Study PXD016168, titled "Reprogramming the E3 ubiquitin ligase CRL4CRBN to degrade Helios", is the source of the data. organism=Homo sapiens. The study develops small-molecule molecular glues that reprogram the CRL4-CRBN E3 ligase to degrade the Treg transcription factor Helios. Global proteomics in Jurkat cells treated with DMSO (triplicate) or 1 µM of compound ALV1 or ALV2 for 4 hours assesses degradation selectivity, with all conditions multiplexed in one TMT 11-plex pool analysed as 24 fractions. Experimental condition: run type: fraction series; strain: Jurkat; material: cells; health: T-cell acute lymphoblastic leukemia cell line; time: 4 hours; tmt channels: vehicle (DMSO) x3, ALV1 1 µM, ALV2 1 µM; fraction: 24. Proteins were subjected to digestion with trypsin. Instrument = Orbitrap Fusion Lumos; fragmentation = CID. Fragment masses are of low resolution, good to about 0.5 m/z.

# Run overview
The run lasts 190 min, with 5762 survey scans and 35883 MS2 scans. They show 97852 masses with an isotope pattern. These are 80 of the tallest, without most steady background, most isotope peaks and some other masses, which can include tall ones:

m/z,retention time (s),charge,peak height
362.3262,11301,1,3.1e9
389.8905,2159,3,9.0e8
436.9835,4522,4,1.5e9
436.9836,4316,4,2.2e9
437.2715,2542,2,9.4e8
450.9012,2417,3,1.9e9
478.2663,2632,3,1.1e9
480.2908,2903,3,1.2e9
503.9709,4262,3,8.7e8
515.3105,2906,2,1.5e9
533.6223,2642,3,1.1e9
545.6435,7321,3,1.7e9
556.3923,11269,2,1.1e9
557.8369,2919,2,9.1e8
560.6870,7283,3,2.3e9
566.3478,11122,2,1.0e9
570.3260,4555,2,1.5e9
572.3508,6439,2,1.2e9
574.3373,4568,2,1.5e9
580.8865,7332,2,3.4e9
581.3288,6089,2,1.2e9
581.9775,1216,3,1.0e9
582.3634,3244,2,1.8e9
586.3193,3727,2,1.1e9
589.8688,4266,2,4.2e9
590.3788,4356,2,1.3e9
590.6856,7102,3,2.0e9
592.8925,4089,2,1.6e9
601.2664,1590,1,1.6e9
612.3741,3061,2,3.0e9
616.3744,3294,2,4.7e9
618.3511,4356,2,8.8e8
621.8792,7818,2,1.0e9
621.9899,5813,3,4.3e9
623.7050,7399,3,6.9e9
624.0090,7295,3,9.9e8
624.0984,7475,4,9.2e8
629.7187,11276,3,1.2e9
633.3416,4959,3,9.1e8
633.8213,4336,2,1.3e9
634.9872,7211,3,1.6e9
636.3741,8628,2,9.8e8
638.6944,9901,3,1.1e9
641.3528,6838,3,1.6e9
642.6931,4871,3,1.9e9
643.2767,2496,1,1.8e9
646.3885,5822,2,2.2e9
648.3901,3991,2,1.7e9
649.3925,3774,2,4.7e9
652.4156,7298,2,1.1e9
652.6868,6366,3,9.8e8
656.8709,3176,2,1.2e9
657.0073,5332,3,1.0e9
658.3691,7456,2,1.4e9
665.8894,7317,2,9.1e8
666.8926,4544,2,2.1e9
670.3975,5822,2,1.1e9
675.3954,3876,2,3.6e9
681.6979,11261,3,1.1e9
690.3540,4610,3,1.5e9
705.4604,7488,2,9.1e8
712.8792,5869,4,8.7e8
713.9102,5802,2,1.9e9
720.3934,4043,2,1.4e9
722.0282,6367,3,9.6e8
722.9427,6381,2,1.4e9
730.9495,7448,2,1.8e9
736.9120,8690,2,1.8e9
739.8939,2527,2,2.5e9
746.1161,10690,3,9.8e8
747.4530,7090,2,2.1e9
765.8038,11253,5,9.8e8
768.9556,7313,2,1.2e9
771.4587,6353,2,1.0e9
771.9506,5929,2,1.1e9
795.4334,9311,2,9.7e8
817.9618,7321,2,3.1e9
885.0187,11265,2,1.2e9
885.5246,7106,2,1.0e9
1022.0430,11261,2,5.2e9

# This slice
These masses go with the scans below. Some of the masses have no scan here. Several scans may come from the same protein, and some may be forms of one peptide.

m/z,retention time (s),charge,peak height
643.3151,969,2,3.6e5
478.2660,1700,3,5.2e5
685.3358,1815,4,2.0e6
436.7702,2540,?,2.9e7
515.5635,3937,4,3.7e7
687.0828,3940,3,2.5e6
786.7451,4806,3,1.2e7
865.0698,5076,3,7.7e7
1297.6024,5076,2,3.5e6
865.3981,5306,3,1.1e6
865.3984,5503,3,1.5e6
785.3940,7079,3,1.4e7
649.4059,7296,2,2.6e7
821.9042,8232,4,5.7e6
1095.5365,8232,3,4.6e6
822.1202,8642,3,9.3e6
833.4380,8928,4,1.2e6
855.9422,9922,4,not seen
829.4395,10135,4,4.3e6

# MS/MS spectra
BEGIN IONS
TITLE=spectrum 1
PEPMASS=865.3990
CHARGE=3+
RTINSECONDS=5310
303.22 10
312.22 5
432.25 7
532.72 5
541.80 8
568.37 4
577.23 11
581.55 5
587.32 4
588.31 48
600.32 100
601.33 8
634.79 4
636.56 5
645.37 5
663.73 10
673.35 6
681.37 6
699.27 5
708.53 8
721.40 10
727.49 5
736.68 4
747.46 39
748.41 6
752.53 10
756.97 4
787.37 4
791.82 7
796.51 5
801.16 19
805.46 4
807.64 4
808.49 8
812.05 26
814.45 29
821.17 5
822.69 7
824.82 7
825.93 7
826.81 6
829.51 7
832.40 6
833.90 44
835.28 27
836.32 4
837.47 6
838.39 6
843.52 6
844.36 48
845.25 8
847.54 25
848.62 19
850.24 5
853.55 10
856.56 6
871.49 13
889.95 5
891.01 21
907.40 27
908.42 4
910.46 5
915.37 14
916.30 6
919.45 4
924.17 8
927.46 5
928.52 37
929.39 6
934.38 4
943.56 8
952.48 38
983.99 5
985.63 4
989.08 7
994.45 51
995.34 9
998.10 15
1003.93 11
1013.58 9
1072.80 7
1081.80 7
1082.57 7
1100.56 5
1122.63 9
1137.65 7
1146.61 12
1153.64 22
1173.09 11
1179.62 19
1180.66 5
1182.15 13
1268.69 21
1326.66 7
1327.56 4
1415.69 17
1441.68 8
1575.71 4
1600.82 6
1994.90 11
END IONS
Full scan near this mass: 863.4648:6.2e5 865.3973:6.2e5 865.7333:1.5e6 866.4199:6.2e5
Possible peptides:
1) [TMT6plex]-TAGQ[Deamidated]PEGGPGADFGQSC[Carbamidomethyl]FPAEAGR - highly likely
Source protein: Ubiquitin carboxyl-terminal hydrolase 10 (USP10, Q14694)
Fragment matches: 600.32 is y6; 994.45 is y9; 588.31 is b4; 844.36 is b16(2+); 833.90 is y16(2+); 747.46 is y7; 928.52 is b8; 814.45 is b6; 907.40 is y8; 1153.64 is b11; 891.01 is y18(2+); 1268.69 is b12; 1179.62 is y11; 801.16 is b15(2+); 1415.69 is b13; 998.10 is b18(2+); 915.37 is b17-H2O(2+); 1182.15 is b22(2+); 871.49 is b7; 1146.61 is b21(2+); 1173.09 is b22-H2O(2+); 1003.93 is y20(2+); 1994.90 is b18; 721.40 is y13(2+); 303.22 is y3; 853.55 is y17-H2O(2+) or b7-H2O; 663.73 is y12(2+); 995.34 is y9 isotope; 1122.63 is y10; 541.80 is b10(2+); 601.33 is y6 isotope; 708.53 is b13(2+); 1441.68 is y13; 1326.66 is y12; 1137.65 is b21-H2O(2+); 1082.57 is b10; 989.08 is b18-H2O(2+); 432.25 is y4; 748.41 is y7 isotope; 843.52 is a7; 929.39 is b8 isotope; 1600.82 is b15; 796.51 is b6-H2O; 910.46 is b8-H2O; 1180.66 is y11 isotope; 634.79 is b12(2+); 908.42 is y8 isotope; 756.97 is y14(2+); 1327.56 is y12 isotope

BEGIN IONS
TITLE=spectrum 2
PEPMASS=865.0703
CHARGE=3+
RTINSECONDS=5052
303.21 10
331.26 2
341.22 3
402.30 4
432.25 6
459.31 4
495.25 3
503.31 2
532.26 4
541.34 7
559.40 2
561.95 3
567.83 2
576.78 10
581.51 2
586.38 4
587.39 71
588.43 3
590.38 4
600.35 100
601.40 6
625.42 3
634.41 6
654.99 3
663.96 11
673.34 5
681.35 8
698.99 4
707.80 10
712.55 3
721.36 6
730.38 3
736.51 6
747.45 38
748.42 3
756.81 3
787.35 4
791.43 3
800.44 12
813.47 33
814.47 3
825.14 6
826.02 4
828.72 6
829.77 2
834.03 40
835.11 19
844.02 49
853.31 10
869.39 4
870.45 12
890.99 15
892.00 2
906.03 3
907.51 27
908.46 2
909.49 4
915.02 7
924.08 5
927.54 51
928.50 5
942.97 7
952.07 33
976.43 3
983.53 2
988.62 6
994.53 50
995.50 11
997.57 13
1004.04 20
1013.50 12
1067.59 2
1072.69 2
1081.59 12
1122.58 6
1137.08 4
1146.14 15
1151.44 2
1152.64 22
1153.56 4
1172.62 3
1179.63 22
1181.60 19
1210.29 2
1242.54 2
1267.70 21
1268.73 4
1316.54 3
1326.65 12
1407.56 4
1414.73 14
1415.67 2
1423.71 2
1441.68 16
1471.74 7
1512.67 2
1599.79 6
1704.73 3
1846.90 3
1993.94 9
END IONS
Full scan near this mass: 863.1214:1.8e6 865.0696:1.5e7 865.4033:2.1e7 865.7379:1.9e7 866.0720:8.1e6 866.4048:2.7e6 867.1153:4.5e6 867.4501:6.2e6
Against scan 1, the neutral mass is about 0.99 Da lighter. Shared peaks include scan 1's y12, y12(2+), y13, y13(2+), y14(2+), y16(2+), y18(2+) and y20(2+).
Possible peptides:
1) [TMT6plex]-TAGQPEGGPGADFGQSC[Carbamidomethyl]FPAEAGR - almost certain
Source protein: Ubiquitin carboxyl-terminal hydrolase 10 (USP10, Q14694)
Fragment matches: 600.35 is y6; 587.39 is b4; 927.54 is b8; 994.53 is y9; 844.02 is b16(2+); 834.03 is y16(2+); 747.45 is y7; 813.47 is b6; 907.51 is y8; 1179.63 is y11; 1152.64 is b11; 1267.70 is b12; 1004.04 is y20(2+); 1181.60 is b22(2+); 1441.68 is y13; 890.99 is y18(2+); 1146.14 is b21(2+); 1414.73 is b13; 997.57 is b18(2+); 870.45 is b7; 1081.59 is b10 or b20(2+); 1326.65 is y12; 800.44 is b15(2+); 663.96 is y12(2+); 995.50 is y9 isotope; 303.21 is y3; 576.78 is b11(2+); 707.80 is b13(2+); 1993.94 is b18; 1471.74 is b14; 915.02 is b17-H2O(2+); 1599.79 is b15; 988.62 is b18-H2O(2+); 736.51 is b14(2+); 634.41 is b12(2+); 601.40 is y6 isotope; 1122.58 is y10; 721.36 is y13(2+); 432.25 is y4; 924.08 is b17(2+); 928.50 is b8 isotope; 1137.08 is b21-H2O(2+); 402.30 is b2; 459.31 is b3; 909.49 is b8-H2O; 590.38 is y11(2+); 698.99 is b13-H2O(2+); 1153.56 is b11 isotope; 1268.73 is b12 isotope; 730.38 is y7-NH3; 625.42 is b12-H2O(2+); 1172.62 is b22-H2O(2+); 561.95 is y10(2+); 1846.90 is b17; 791.43 is b15-H2O(2+); 756.81 is y14(2+); 748.42 is y7 isotope; 976.43 is y9-H2O; 588.43 is b4 isotope; 814.47 is b6 isotope; 559.40 is a4; 1415.67 is b13 isotope; 908.46 is y8 isotope; 1512.67 is y14; 1072.69 is b20-H2O(2+); 1210.29 is b23(2+); 503.31 is y5; 1423.71 is y13-H2O; 331.26 is b1

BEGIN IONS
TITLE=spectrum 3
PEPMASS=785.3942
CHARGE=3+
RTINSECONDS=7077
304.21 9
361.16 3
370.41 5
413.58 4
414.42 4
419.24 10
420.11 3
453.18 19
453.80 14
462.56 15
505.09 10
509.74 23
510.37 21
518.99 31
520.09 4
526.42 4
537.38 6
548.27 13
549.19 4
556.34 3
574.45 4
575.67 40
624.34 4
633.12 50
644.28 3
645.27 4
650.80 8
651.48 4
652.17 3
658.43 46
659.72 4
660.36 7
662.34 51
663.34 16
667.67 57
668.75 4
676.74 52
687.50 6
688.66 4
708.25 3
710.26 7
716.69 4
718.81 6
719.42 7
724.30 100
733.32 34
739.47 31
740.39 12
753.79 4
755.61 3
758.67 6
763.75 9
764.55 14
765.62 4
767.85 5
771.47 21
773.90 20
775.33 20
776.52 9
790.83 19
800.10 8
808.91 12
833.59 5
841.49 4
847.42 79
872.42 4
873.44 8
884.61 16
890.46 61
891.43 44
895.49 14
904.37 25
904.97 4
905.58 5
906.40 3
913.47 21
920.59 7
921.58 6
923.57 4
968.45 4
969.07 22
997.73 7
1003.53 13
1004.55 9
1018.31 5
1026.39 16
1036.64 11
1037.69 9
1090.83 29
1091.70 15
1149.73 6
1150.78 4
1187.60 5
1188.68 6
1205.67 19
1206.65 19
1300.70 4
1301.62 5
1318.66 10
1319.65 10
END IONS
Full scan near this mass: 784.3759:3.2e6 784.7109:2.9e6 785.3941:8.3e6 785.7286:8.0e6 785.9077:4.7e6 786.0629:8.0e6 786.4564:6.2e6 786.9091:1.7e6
Possible peptides:
1) [TMT6plex]-HAVSDPSILDSLDLNEDER - almost certain
Source protein: Eukaryotic translation initiation factor 2 subunit 1 (EIF2S1, P05198)
Fragment matches: 847.42 is b14(2+); 890.46 is y7; 667.67 is b11-H2O(2+); 676.74 is b11(2+); 662.34 is y5; 633.12 is b10(2+); 891.43 is y7 isotope; 575.67 is b9(2+); 733.32 is b12(2+); 518.99 is b8(2+); 739.47 is b5; 1090.83 is b18(2+); 904.37 is b15(2+); 775.33 is y6; 1205.67 is y10; 1206.65 is y10 isotope; 790.83 is b13(2+); 1026.39 is b17(2+); 663.34 is y5 isotope; 462.56 is b7(2+); 548.27 is y4; 1003.53 is y8; 740.39 is b5 isotope; 1036.64 is b8; 1318.66 is y11; 1319.65 is y11 isotope; 419.24 is y3; 776.52 is y6 isotope; 304.21 is y2; 1037.69 is b8 isotope; 1004.55 is y8 isotope; 873.44 is y7-NH3; 537.38 is b3; 1149.73 is b9; 1187.60 is y10-H2O; 1301.62 is y11-NH3; 923.57 is b7; 872.42 is y7-H2O; 1300.70 is y11-H2O; 549.19 is y4 isotope; 624.34 is b4; 1150.78 is b9 isotope; 645.27 is y5-NH3; 420.11 is y3 isotope

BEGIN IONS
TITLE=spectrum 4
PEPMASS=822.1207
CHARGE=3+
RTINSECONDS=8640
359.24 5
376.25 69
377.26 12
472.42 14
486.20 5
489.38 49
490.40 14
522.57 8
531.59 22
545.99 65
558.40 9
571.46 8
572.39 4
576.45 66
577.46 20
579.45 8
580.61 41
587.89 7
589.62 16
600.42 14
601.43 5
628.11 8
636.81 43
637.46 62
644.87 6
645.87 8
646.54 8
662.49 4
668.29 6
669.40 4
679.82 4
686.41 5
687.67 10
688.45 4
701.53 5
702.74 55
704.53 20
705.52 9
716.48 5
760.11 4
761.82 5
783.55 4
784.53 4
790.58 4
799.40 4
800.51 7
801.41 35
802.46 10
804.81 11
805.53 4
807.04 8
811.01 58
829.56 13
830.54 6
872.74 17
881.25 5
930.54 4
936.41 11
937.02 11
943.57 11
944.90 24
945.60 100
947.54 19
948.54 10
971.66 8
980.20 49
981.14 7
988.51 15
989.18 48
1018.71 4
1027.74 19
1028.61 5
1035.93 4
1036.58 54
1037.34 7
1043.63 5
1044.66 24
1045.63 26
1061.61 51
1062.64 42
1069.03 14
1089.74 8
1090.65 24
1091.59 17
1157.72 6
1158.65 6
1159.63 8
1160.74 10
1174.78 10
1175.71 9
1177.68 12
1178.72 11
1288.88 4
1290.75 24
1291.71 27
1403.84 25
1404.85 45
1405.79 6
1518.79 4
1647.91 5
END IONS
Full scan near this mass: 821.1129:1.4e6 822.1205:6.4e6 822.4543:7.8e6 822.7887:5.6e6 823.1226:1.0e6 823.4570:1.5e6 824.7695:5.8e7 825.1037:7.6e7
Possible peptides:
1) [TMT6plex]-EIQTQNFSLINENQSLK[TMT6plex] - almost certain
Source protein: CASP8-associated protein 2 (CASP8AP2, Q9UKL3)
Fragment matches: 376.25 is y1; 576.45 is y3; 545.99 is b7(2+); 702.74 is b10(2+); 1061.61 is y7; 489.38 is y2; 636.81 is b9-H2O(2+); 1062.64 is y7 isotope; 580.61 is b8-H2O(2+); 1403.84 is b10; 1290.75 is b9; 944.90 is b14(2+); 1090.65 is b7; 1044.66 is y16-H2O(2+) or y7-NH3; 531.59 is y7(2+); 577.46 is y3 isotope; 704.53 is y4; 947.54 is y6; 1091.59 is b7 isotope; 589.62 is b8(2+); 988.51 is b15(2+); 490.40 is y2 isotope; 600.42 is b3; 472.42 is b2 or y2-NH3; 829.56 is b5; 377.26 is y1 isotope; 1177.68 is b8; 943.57 is b6; 948.54 is y6 isotope; 1174.78 is y8; 705.52 is y4 isotope; 558.40 is y3-H2O; 645.87 is b9(2+); 1159.63 is b8-H2O; 587.89 is y8(2+); 800.51 is y5-H2O; 830.54 is b5 isotope; 1157.72 is y8-NH3; 1043.63 is y7-H2O; 881.25 is b13(2+); 359.24 is b1; 701.53 is b4; 601.43 is b3 isotope; 686.41 is y4-H2O; 930.54 is y6-NH3

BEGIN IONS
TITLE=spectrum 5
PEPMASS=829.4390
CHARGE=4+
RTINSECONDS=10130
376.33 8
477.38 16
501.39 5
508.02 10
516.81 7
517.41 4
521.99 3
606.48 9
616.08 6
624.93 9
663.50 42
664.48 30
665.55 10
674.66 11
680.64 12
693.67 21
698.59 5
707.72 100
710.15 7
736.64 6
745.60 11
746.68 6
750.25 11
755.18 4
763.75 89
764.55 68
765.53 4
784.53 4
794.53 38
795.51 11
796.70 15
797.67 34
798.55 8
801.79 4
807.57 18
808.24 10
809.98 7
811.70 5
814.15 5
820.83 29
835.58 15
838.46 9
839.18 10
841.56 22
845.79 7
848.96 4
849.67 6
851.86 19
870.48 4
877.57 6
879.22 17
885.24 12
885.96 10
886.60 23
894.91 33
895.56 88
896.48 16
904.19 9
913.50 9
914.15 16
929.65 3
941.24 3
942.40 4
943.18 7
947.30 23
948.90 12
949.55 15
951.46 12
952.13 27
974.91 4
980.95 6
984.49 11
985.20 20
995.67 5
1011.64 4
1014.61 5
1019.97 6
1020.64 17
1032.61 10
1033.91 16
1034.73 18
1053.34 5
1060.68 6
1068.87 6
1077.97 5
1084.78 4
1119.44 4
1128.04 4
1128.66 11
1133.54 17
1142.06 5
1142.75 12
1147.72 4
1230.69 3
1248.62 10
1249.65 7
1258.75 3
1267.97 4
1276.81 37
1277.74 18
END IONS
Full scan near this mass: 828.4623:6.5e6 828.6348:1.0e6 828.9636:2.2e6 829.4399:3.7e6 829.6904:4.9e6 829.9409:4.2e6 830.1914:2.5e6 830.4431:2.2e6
Possible peptides:
1) [TMT6plex]-TVAYVPSISEHILGEAAVSEHTMGETK[TMT6plex] - almost certain
Source protein: CASP8-associated protein 2 (CASP8AP2, Q9UKL3)
Fragment matches: 707.72 is b11(2+); 763.75 is b5 or b12(2+); 895.56 is y6; 663.50 is y4; 794.53 is y5; 1276.81 is b10 or y22(2+); 894.91 is y15(2+); 820.83 is b13(2+); 851.86 is y22(3+); 896.48 is y6 isotope; 477.38 is y2; 951.46 is y16(2+); 674.66 is y10(2+) or y17-H2O(3+); 795.51 is y5 isotope; 745.60 is y12(2+) or b5-H2O; 984.49 is b17(2+); 1032.61 is y7; 1248.62 is y9; 913.50 is b15(2+); 606.48 is y3; 624.93 is y9(2+); 838.46 is y14(2+); 376.33 is y1; 1249.65 is y9 isotope; 809.98 is y13(2+); 1060.68 is b8; 877.57 is y6-H2O; 501.39 is b3; 1014.61 is y7-H2O; 1084.78 is y18(2+); 1147.72 is b9; 1258.75 is b10-H2O; 1230.69 is y9-H2O; 929.65 is b7-H2O

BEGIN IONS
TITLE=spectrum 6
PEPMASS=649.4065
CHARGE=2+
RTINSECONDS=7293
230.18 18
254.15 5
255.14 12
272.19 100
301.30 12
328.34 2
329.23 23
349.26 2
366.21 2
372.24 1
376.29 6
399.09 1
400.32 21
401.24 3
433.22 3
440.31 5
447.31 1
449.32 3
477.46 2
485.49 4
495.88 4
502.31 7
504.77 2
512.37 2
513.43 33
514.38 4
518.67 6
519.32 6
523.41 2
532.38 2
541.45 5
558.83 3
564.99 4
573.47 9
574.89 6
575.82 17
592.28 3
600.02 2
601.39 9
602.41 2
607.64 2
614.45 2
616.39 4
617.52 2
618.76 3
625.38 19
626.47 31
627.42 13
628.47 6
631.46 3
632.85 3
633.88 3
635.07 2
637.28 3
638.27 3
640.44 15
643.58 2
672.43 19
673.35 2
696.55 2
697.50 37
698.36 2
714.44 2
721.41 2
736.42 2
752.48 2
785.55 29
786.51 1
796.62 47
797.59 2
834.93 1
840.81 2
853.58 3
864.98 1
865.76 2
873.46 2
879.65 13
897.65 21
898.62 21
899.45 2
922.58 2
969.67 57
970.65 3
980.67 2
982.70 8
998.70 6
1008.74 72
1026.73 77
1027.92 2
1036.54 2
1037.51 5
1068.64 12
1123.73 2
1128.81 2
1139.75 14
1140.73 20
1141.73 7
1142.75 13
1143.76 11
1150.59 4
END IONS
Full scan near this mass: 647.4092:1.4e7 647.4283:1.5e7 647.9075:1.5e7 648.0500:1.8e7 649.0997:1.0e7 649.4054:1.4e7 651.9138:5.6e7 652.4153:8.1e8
Possible peptides:
1) [TMT6plex]-VALLAVTEPR - almost certain
Source protein: CASP8-associated protein 2 (CASP8AP2, Q9UKL3)
Fragment matches: 272.19 is y2; 1026.73 is b8; 1008.74 is b8-H2O; 969.67 is y9; 796.62 is b6; 697.50 is b5; 513.43 is b3; 626.47 is b4; 785.55 is y7; 329.23 is b1; 897.65 is b7; 400.32 is b2; 898.62 is y8; 672.43 is y6; 640.44 is precursor-H2O(2+); 627.42 is b4 isotope; 879.65 is b7-H2O; 301.30 is a1; 255.14 is y2-NH3; 601.39 is y5; 502.31 is y4; 998.70 is a8; 254.15 is y2-H2O; 514.38 is b3 isotope; 970.65 is y9 isotope; 401.24 is y3; 1123.73 is b9; 899.45 is y8 isotope; 797.59 is b6 isotope; 698.36 is b5 isotope; 1027.92 is b8 isotope; 673.35 is y6 isotope; 602.41 is y5 isotope; 786.51 is y7 isotope

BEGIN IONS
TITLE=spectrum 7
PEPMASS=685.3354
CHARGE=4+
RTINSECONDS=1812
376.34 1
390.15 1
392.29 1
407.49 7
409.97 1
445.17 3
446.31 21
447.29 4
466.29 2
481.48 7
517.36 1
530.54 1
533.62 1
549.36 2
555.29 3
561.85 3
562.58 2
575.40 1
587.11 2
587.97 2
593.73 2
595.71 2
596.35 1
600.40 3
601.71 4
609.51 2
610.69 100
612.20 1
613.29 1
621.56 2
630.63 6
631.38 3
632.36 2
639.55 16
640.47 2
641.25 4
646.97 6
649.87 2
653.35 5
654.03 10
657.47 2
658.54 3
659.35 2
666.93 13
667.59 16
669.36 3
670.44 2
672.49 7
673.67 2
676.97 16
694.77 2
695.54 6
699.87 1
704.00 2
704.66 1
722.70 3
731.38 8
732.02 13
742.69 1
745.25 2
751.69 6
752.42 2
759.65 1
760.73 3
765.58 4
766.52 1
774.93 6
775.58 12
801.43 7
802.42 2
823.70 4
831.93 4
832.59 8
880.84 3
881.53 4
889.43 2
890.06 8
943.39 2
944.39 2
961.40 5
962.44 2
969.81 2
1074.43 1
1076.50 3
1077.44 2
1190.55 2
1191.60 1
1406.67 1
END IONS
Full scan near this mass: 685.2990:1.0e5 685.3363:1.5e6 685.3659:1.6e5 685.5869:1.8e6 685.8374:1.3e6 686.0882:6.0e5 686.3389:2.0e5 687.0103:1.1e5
Possible peptides:
1) [TMT6plex]-SEPGSNC[Carbamidomethyl]DNSELPGTLHNSHK[TMT6plex] - almost certain
Source protein: CASP8-associated protein 2 (CASP8AP2, Q9UKL3)
Fragment matches: 610.69 is y9(2+); 446.31 is b2; 639.55 is b10(2+); 666.93 is y10(2+); 731.38 is y11(2+); 801.43 is b6; 774.93 is y12(2+); 961.40 is b7; 447.29 is b2 isotope; 831.93 is y13(2+); 669.36 is b5-H2O; 1076.50 is b8; 561.85 is y8(2+); 889.43 is y14(2+); 802.42 is b6 isotope; 704.00 is b11(2+); 962.44 is b7 isotope; 1190.55 is b9; 1077.44 is b8 isotope; 670.44 is b5-H2O isotope; 1191.60 is b9 isotope

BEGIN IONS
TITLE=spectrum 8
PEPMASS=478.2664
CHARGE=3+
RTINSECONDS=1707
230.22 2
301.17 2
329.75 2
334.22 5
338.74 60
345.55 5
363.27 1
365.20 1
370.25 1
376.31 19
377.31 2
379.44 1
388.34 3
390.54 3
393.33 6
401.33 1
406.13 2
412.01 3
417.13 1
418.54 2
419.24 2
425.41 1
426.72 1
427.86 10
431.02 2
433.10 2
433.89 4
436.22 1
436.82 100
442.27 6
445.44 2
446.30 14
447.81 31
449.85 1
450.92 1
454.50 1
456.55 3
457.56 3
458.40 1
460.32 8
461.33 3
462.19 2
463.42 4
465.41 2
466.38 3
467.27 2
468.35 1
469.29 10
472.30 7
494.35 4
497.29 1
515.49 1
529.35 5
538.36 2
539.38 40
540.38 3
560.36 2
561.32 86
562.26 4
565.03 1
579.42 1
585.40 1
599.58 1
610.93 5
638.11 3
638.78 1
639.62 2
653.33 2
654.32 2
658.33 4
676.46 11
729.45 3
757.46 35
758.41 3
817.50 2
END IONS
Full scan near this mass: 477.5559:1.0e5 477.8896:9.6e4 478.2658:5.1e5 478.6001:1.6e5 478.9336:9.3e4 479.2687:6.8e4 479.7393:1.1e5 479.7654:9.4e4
Possible peptides:
1) [TMT6plex]-SEDPVHYK[TMT6plex] - almost certain
Source protein: CASP8-associated protein 2 (CASP8AP2, Q9UKL3)
Fragment matches: 436.82 is y5(2+); 561.32 is b3; 338.74 is y3(2+); 539.38 is y2; 757.46 is b5; 447.81 is b6(2+); 376.31 is y1; 446.30 is b2; 676.46 is y3; 427.86 is y5-H2O(2+); 529.35 is b7(2+); 562.26 is b3 isotope; 658.33 is b4; 494.35 is y6(2+); 540.38 is y2 isotope; 388.34 is y4(2+); 758.41 is b5 isotope; 377.31 is y1 isotope

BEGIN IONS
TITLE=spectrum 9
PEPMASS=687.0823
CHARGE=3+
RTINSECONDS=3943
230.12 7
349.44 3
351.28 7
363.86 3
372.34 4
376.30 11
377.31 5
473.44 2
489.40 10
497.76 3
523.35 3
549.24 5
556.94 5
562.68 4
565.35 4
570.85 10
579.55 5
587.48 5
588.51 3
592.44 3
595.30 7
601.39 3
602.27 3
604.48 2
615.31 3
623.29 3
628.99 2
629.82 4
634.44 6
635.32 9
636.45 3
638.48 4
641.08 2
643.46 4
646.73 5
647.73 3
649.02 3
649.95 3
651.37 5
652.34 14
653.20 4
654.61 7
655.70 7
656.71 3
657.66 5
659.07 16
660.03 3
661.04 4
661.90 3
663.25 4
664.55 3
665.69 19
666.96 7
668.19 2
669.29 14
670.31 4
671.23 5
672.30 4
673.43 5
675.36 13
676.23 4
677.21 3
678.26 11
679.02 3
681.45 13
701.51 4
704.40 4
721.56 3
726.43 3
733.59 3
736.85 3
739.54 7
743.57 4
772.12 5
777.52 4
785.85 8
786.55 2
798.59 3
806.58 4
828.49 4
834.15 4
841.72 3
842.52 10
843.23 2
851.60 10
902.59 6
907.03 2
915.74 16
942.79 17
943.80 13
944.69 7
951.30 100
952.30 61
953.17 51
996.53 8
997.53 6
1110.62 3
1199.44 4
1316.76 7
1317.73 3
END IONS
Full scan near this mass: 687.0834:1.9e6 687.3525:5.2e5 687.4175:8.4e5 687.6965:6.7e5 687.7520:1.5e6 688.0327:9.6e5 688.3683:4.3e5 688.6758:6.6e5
Possible peptides:
1) [TMT6plex]-K[TMT6plex]RPPGYYSYLK[TMT6plex] - almost certain
Source protein: Ubiquitin carboxyl-terminal hydrolase 10 (USP10, Q14694)
Fragment matches: 659.07 is y9(2+); 652.34 is y3; 681.45 is precursor-H2O(3+); 376.30 is y1; 842.52 is b10(2+); 570.85 is b6-NH3(2+) or b6-H2O(2+); 489.40 is y2; 635.32 is y3-NH3; 785.85 is b9(2+); 739.54 is y4; 1316.76 is y9; 902.59 is y5; 587.48 is b1; 653.20 is y3 isotope; 743.57 is b2; 1317.73 is y9 isotope; 636.45 is y3-NH3 isotope

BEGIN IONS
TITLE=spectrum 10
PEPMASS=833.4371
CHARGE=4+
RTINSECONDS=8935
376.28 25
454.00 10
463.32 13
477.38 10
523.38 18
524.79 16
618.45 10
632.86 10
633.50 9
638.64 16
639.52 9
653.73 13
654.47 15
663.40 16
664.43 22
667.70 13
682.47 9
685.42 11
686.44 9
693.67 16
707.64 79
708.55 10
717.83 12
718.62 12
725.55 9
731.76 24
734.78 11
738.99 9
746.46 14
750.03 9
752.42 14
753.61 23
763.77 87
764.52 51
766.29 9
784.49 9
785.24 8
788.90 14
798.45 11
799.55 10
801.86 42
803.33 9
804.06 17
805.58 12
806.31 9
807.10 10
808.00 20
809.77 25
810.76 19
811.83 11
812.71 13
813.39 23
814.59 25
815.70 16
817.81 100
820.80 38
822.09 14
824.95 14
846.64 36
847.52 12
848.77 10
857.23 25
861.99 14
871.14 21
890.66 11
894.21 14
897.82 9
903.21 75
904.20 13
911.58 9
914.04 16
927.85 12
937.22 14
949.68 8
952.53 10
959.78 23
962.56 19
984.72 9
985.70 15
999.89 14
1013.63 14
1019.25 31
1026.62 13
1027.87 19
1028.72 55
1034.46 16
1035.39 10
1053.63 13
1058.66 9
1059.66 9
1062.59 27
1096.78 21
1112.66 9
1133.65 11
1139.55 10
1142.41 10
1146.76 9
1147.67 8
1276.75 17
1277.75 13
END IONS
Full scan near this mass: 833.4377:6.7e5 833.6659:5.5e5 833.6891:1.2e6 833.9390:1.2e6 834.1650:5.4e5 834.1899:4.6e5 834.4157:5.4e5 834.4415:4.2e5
Against scan 5, this peptide measures about 15.99 Da heavier. Recurring here: scan 5's b11(2+), b13(2+), b17(2+), y1, y2 and y4. Moved by the same mass, divided by the ion's charge: scan 5's y6 to 911.58, y13(2+) to 817.81, y14(2+) to 846.64, y15(2+) to 903.21, y16(2+) to 959.78.
Possible peptides:
1) [TMT6plex]-TVAYVPSISEHILGEAAVSEHTM[Oxidation]GETK[TMT6plex] - almost certain
Source protein: CASP8-associated protein 2 (CASP8AP2, Q9UKL3)
Fragment matches: 817.81 is y13(2+); 763.77 is b5; 707.64 is b11(2+); 903.21 is y15(2+); 820.80 is b13(2+); 846.64 is y14(2+); 1019.25 is y17-H2O(2+); 376.28 is y1; 959.78 is y16(2+); 664.43 is b4; 1276.75 is b10; 663.40 is y4; 1034.46 is b18(2+); 1277.75 is b10 isotope; 1142.41 is b20(2+); 477.38 is y2; 984.72 is b17(2+); 911.58 is y6

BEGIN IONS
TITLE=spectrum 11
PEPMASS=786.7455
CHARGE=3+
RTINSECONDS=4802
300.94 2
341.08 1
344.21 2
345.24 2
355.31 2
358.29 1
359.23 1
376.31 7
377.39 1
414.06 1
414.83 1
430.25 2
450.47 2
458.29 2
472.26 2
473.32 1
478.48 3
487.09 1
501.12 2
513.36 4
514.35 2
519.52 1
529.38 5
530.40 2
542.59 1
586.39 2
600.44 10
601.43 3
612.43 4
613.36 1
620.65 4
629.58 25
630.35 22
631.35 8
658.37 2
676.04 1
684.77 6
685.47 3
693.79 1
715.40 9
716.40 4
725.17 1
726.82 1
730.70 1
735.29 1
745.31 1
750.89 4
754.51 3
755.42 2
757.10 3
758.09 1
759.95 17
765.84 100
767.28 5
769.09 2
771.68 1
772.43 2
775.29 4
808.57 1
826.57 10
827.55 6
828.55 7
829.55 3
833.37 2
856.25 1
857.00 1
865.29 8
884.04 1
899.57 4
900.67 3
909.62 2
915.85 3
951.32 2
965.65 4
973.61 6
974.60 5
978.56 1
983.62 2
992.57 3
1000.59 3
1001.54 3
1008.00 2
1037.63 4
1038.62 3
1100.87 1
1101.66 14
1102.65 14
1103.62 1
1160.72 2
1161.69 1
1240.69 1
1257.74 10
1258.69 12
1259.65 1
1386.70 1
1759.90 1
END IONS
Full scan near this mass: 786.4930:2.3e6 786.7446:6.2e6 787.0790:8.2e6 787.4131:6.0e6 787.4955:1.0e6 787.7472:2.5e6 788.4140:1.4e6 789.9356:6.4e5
Possible peptides:
1) [TMT6plex]-DLATPVM[Oxidation]QPC[Carbamidomethyl]TALDSHK[TMT6plex] - almost certain
Source protein: Gamma-taxilin (TXLNG, Q9NUQ3)
Fragment matches: 765.84 is b12(2+); 629.58 is y9(2+); 1101.66 is b8; 826.57 is b6; 600.44 is y3; 1257.74 is y9; 715.40 is y4; 865.29 is y13(2+); 828.55 is y5; 376.31 is y1; 827.55 is b6 isotope; 973.61 is b7; 529.38 is b3; 974.60 is b7 isotope; 513.36 is y2; 899.57 is y6; 612.43 is b4-H2O; 716.40 is y4 isotope; 829.55 is y5 isotope; 601.43 is y3 isotope; 757.10 is b12-H2O(2+); 900.67 is y6 isotope; 1000.59 is y7; 951.32 is y15(2+); 345.24 is b1; 530.40 is b3 isotope; 514.35 is y2 isotope; 613.36 is b4-H2O isotope; 377.39 is y1 isotope

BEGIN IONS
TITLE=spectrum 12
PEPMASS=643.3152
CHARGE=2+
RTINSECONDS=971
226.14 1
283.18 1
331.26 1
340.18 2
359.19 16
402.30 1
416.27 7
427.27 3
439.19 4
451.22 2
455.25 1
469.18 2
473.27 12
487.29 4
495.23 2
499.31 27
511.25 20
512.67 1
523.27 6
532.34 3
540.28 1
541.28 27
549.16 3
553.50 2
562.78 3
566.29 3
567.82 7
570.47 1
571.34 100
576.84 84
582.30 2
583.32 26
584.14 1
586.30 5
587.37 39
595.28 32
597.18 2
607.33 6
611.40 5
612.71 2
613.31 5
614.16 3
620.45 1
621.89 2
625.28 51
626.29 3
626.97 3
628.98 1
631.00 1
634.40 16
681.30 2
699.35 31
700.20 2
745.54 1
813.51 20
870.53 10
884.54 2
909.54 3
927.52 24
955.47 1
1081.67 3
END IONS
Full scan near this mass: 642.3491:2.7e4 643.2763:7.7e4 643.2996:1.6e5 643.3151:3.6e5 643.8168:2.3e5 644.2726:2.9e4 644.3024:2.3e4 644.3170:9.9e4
Against scan 2, this peptide measures about 1307.57 Da lighter. Recurring here: that scan's b4, b6, b7 and b8.
Possible peptides:
1) [TMT6plex]-TAGQPEGGPGAD - almost certain
Source protein: Ubiquitin carboxyl-terminal hydrolase 10 (USP10, Q14694)
Fragment matches: 587.37 is b4; 699.35 is y8; 927.52 is b8; 813.51 is b6; 634.40 is precursor-H2O(2+); 359.19 is y4; 473.27 is y6; 870.53 is b7; 416.27 is y5; 909.54 is b8-H2O; 1081.67 is b10; 700.20 is y8 isotope

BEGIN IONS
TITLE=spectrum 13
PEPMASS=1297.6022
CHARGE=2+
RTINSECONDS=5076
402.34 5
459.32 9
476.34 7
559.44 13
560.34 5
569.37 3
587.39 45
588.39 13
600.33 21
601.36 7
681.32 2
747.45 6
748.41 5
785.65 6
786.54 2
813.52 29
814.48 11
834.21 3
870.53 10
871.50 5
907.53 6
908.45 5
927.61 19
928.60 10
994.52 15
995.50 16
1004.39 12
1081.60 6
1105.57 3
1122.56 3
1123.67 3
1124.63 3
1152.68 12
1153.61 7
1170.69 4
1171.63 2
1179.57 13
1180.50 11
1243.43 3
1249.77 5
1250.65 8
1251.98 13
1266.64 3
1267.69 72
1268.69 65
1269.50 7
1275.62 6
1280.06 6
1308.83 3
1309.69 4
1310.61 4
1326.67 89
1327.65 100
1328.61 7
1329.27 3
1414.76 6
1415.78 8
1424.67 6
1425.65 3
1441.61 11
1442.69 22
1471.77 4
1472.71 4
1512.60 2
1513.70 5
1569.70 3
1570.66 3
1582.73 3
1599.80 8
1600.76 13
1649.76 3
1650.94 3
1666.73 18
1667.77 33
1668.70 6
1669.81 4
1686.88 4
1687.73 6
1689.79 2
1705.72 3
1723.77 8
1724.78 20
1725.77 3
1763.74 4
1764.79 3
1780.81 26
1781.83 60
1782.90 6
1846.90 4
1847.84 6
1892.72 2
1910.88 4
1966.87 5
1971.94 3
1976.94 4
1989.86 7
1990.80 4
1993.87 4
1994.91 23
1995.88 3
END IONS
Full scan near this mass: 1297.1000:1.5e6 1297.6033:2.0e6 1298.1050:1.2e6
Possible peptides:
1) [TMT6plex]-TAGQPEGGPGADFGQSC[Carbamidomethyl]FPAEAGR picked at isotope +1 - highly likely
Source protein: Ubiquitin carboxyl-terminal hydrolase 10 (USP10, Q14694)
Fragment matches: 1326.67 is y12; 1267.69 is b12; 1268.69 is b12 isotope; 587.39 is b4; 813.52 is b6; 1780.81 is y18; 600.33 is y6; 927.61 is b8; 1666.73 is y16; 994.52 is y9; 588.39 is b4 isotope; 1179.57 is y11; 559.44 is a4; 1152.68 is b11; 1004.39 is y20(2+); 814.48 is b6 isotope; 1441.61 is y13; 1180.50 is y11 isotope; 870.53 is b7; 928.60 is b8 isotope; 459.32 is b3; 1599.80 is b15; 1250.65 is b12-NH3; 1723.77 is y17; 1153.61 is b11 isotope; 601.36 is y6 isotope; 1989.86 is y20-NH3; 1081.60 is b10; 1414.76 is b13; 907.53 is y8; 1424.67 is y13-NH3; 747.45 is y7; 402.34 is b2; 1249.77 is b12-H2O; 871.50 is b7 isotope; 1993.87 is b18; 1309.69 is y12-NH3; 1763.74 is y18-NH3; 1471.77 is b14; 1310.61 is y12-NH3 isotope; 1976.94 is b18-NH3; 1472.71 is b14 isotope; 1990.80 is y20-NH3 isotope; 1686.88 is b16; 1846.90 is b17; 1105.57 is y10-NH3; 1425.65 is y13-NH3 isotope; 1705.72 is y17-H2O; 1649.76 is y16-NH3; 1650.94 is y16-NH3 isotope; 1764.79 is y18-NH3 isotope; 1122.56 is y10; 1582.73 is b15-NH3; 569.37 is b4-H2O; 1569.70 is y15

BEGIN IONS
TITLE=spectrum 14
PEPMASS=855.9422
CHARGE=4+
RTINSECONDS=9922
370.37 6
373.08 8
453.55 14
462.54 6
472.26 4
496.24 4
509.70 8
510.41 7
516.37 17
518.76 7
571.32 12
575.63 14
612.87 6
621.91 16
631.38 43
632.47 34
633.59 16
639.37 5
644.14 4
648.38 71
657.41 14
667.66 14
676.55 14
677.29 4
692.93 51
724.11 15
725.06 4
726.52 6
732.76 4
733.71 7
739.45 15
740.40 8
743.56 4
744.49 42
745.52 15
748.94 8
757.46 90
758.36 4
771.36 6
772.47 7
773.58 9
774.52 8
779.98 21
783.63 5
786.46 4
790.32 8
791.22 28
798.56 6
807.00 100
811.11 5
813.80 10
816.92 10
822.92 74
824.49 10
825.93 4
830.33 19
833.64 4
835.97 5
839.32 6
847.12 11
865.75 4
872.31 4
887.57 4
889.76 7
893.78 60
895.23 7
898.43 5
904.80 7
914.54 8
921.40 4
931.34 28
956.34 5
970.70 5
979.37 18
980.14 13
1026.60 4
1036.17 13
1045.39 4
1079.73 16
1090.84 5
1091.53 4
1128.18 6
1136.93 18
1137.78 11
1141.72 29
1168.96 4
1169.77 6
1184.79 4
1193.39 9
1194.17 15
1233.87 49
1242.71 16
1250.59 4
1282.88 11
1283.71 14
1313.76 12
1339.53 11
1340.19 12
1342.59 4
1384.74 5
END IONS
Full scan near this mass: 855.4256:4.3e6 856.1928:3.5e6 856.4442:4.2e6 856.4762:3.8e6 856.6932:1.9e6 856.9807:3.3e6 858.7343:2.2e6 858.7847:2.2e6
Compared with scan 3, the neutral mass is about 1066.58 Da heavier. Shared peaks include scan 3's b5, b9(2+), b11(2+) and b14(2+).
Possible peptides:
1) [TMT6plex]-HAVSDPSILDSLDLNEDEREVLIN[Deamidated]NINR - more likely than not
2) [TMT6plex]-HAVSDPSILDSLDLN[Deamidated]EDEREVLINNINR - less likely
3) [TMT6plex]-HAVSDPSILDSLDLNEDEREVLINN[Deamidated]INR - less likely
4) [TMT6plex]-HAVSDPSILDSLDLNEDEREVLINNIN[Deamidated]R - less likely
Source protein: Eukaryotic translation initiation factor 2 subunit 1 (EIF2S1, P05198)
Fragment matches for the leading candidate: 631.38 is y5; 744.49 is y6; 979.37 is y16(2+); 1136.93 is y19(2+); 516.37 is y4; 739.45 is b5; 745.52 is y6 isotope; 676.55 is b11(2+); 575.63 is b9(2+); 847.12 is b14(2+); 1282.88 is b21(2+); 1339.53 is b22(2+); 1193.39 is y20(2+); 740.40 is b5 isotope

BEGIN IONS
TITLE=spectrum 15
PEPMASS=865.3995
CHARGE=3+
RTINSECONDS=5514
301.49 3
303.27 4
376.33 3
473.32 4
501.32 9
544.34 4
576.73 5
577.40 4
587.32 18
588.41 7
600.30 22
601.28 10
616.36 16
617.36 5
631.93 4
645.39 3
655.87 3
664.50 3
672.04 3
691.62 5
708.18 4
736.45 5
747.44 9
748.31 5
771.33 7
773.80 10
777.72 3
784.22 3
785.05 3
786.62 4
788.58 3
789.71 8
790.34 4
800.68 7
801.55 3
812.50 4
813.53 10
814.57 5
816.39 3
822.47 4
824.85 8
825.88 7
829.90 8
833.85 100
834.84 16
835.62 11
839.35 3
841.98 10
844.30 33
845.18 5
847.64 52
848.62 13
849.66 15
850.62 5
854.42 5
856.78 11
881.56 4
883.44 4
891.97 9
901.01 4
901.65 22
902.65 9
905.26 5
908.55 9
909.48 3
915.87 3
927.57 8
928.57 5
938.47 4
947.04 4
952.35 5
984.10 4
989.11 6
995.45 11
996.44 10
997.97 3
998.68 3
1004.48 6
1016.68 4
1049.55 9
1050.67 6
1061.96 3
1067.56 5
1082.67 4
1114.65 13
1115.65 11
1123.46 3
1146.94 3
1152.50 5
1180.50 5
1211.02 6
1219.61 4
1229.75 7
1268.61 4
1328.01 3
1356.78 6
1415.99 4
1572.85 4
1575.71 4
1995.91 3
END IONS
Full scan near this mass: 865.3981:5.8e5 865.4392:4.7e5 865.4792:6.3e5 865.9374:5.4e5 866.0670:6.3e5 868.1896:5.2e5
Possible peptides:
1) [TMT6plex]-TAGQPEGGPGADFGQ[Deamidated]SC[Carbamidomethyl]FPAEAGR - about even
Source protein: Ubiquitin carboxyl-terminal hydrolase 10 (USP10, Q14694), if the peptide is right
Fragment matches: 844.30 is b16(2+); 600.30 is y6; 587.32 is b4; 995.45 is y20-H2O(2+); 601.28 is y6 isotope; 813.53 is b6; 747.44 is y7; 927.57 is b8; 588.41 is b4 isotope; 1004.48 is y20(2+); 736.45 is b14(2+); 814.57 is b6 isotope; 1152.50 is b11; 1180.50 is y11; 928.57 is b8 isotope; 748.31 is y7 isotope; 997.97 is b18(2+); 664.50 is y12(2+); 1123.46 is y10

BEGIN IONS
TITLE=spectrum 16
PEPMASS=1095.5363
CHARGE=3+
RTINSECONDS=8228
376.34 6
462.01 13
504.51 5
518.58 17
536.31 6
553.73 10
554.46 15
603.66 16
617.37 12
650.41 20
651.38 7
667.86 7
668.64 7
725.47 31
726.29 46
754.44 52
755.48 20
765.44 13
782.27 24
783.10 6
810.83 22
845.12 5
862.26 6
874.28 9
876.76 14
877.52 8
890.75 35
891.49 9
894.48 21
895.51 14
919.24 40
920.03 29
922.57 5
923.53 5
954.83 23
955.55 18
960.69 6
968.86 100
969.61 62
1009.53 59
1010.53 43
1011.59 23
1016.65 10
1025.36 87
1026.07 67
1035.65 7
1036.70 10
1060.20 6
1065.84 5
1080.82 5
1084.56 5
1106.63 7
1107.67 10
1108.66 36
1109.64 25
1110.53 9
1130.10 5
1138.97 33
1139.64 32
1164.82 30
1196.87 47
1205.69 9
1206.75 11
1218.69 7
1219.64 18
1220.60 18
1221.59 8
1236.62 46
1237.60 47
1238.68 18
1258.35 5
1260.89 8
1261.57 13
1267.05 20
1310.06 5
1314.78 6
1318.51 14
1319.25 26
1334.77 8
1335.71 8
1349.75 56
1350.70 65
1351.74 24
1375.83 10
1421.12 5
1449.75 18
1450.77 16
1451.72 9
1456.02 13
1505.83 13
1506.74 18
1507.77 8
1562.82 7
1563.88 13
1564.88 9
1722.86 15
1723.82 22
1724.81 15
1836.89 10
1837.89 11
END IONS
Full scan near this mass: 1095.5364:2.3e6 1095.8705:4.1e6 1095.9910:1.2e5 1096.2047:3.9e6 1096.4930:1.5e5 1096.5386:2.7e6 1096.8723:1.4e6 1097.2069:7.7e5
Possible peptides:
1) [TMT6plex]-SEGNHPALAVEDLGC[Carbamidomethyl]GVIQVDEDNC[Carbamidomethyl]K[TMT6plex] - almost certain
Source protein: CASP8-associated protein 2 (CASP8AP2, Q9UKL3)
Fragment matches: 968.86 is b17(2+); 1025.36 is b18(2+); 1009.53 is y6; 1349.75 is y9; 754.44 is b5; 1236.62 is y8; 1010.53 is y6 isotope; 919.24 is b16(2+); 1108.66 is y7; 890.75 is b15(2+); 1138.97 is b20(2+); 725.47 is b12(2+); 1109.64 is y7 isotope; 782.27 is b13(2+); 810.83 is b14(2+); 894.48 is y5; 755.48 is b5 isotope; 650.41 is y3; 1219.64 is y8-NH3; 1449.75 is b12; 518.58 is b8(2+); 603.66 is b10(2+); 1450.77 is b12 isotope; 1722.86 is y13; 895.51 is y5 isotope; 1318.51 is b23(2+); 765.44 is y4; 462.01 is b7(2+); 1505.83 is y11; 617.37 is b4; 1837.89 is b16 isotope; 1836.89 is b16; 1205.69 is b10; 1334.77 is b11 or y22(2+); 1260.89 is b22(2+); 1218.69 is y8-H2O; 1106.63 is b9; 651.38 is y3 isotope; 1035.65 is b8; 1562.82 is b13; 667.86 is b11(2+); 862.26 is y13(2+); 536.31 is y2; 376.34 is y1; 922.57 is b7

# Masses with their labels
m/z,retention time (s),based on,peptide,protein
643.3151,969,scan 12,[TMT6plex]-TAGQPEGGPGAD,USP10
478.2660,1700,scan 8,[TMT6plex]-SEDPVHYK[TMT6plex],CASP8AP2
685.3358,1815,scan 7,[TMT6plex]-SEPGSNC[Carbamidomethyl]DNSELPGTLHNSHK[TMT6plex],CASP8AP2
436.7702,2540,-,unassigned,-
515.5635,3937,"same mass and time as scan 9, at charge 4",[TMT6plex]-K[TMT6plex]RPPGYYSYLK[TMT6plex],USP10
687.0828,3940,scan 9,[TMT6plex]-K[TMT6plex]RPPGYYSYLK[TMT6plex],USP10
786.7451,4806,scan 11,[TMT6plex]-DLATPVM[Oxidation]QPC[Carbamidomethyl]TALDSHK[TMT6plex],TXLNG
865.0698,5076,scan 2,[TMT6plex]-TAGQPEGGPGADFGQSC[Carbamidomethyl]FPAEAGR,USP10
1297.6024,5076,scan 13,[TMT6plex]-TAGQPEGGPGADFGQSC[Carbamidomethyl]FPAEAGR picked at isotope +1,USP10
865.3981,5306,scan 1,[TMT6plex]-TAGQ[Deamidated]PEGGPGADFGQSC[Carbamidomethyl]FPAEAGR,USP10
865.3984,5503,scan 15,[TMT6plex]-TAGQPEGGPGADFGQ[Deamidated]SC[Carbamidomethyl]FPAEAGR (only a guess),"USP10, if the peptide is right"
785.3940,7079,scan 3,[TMT6plex]-HAVSDPSILDSLDLNEDER,EIF2S1
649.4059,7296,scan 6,[TMT6plex]-VALLAVTEPR,CASP8AP2
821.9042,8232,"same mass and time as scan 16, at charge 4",[TMT6plex]-SEGNHPALAVEDLGC[Carbamidomethyl]GVIQVDEDNC[Carbamidomethyl]K[TMT6plex],CASP8AP2
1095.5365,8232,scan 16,[TMT6plex]-SEGNHPALAVEDLGC[Carbamidomethyl]GVIQVDEDNC[Carbamidomethyl]K[TMT6plex],CASP8AP2
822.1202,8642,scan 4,[TMT6plex]-EIQTQNFSLINENQSLK[TMT6plex],CASP8AP2
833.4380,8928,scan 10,[TMT6plex]-TVAYVPSISEHILGEAAVSEHTM[Oxidation]GETK[TMT6plex],CASP8AP2
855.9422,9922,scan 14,[TMT6plex]-HAVSDPSILDSLDLNEDEREVLIN[Deamidated]NINR (site uncertain),EIF2S1
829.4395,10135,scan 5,[TMT6plex]-TVAYVPSISEHILGEAAVSEHTMGETK[TMT6plex],CASP8AP2

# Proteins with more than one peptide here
- Scans 1, 2, 9, 12 and 13: 3 peptides of Ubiquitin carboxyl-terminal hydrolase 10 (USP10, Q14694). These scans cover residues 154-164 and 238-261 of its 798 residues. Scan 15 may belong here too.
- Scans 3 and 14: 2 peptides of Eukaryotic translation initiation factor 2 subunit 1 (EIF2S1, P05198). These scans cover residues 155-182 of its 315 residues.
- Scans 4, 5, 6, 7, 8, 10 and 16: 6 peptides of CASP8-associated protein 2 (CASP8AP2, Q9UKL3). These scans cover residues 96-112, 602-628, 636-645, 1199-1206, 1750-1775 and 1814-1834 of its 1982 residues.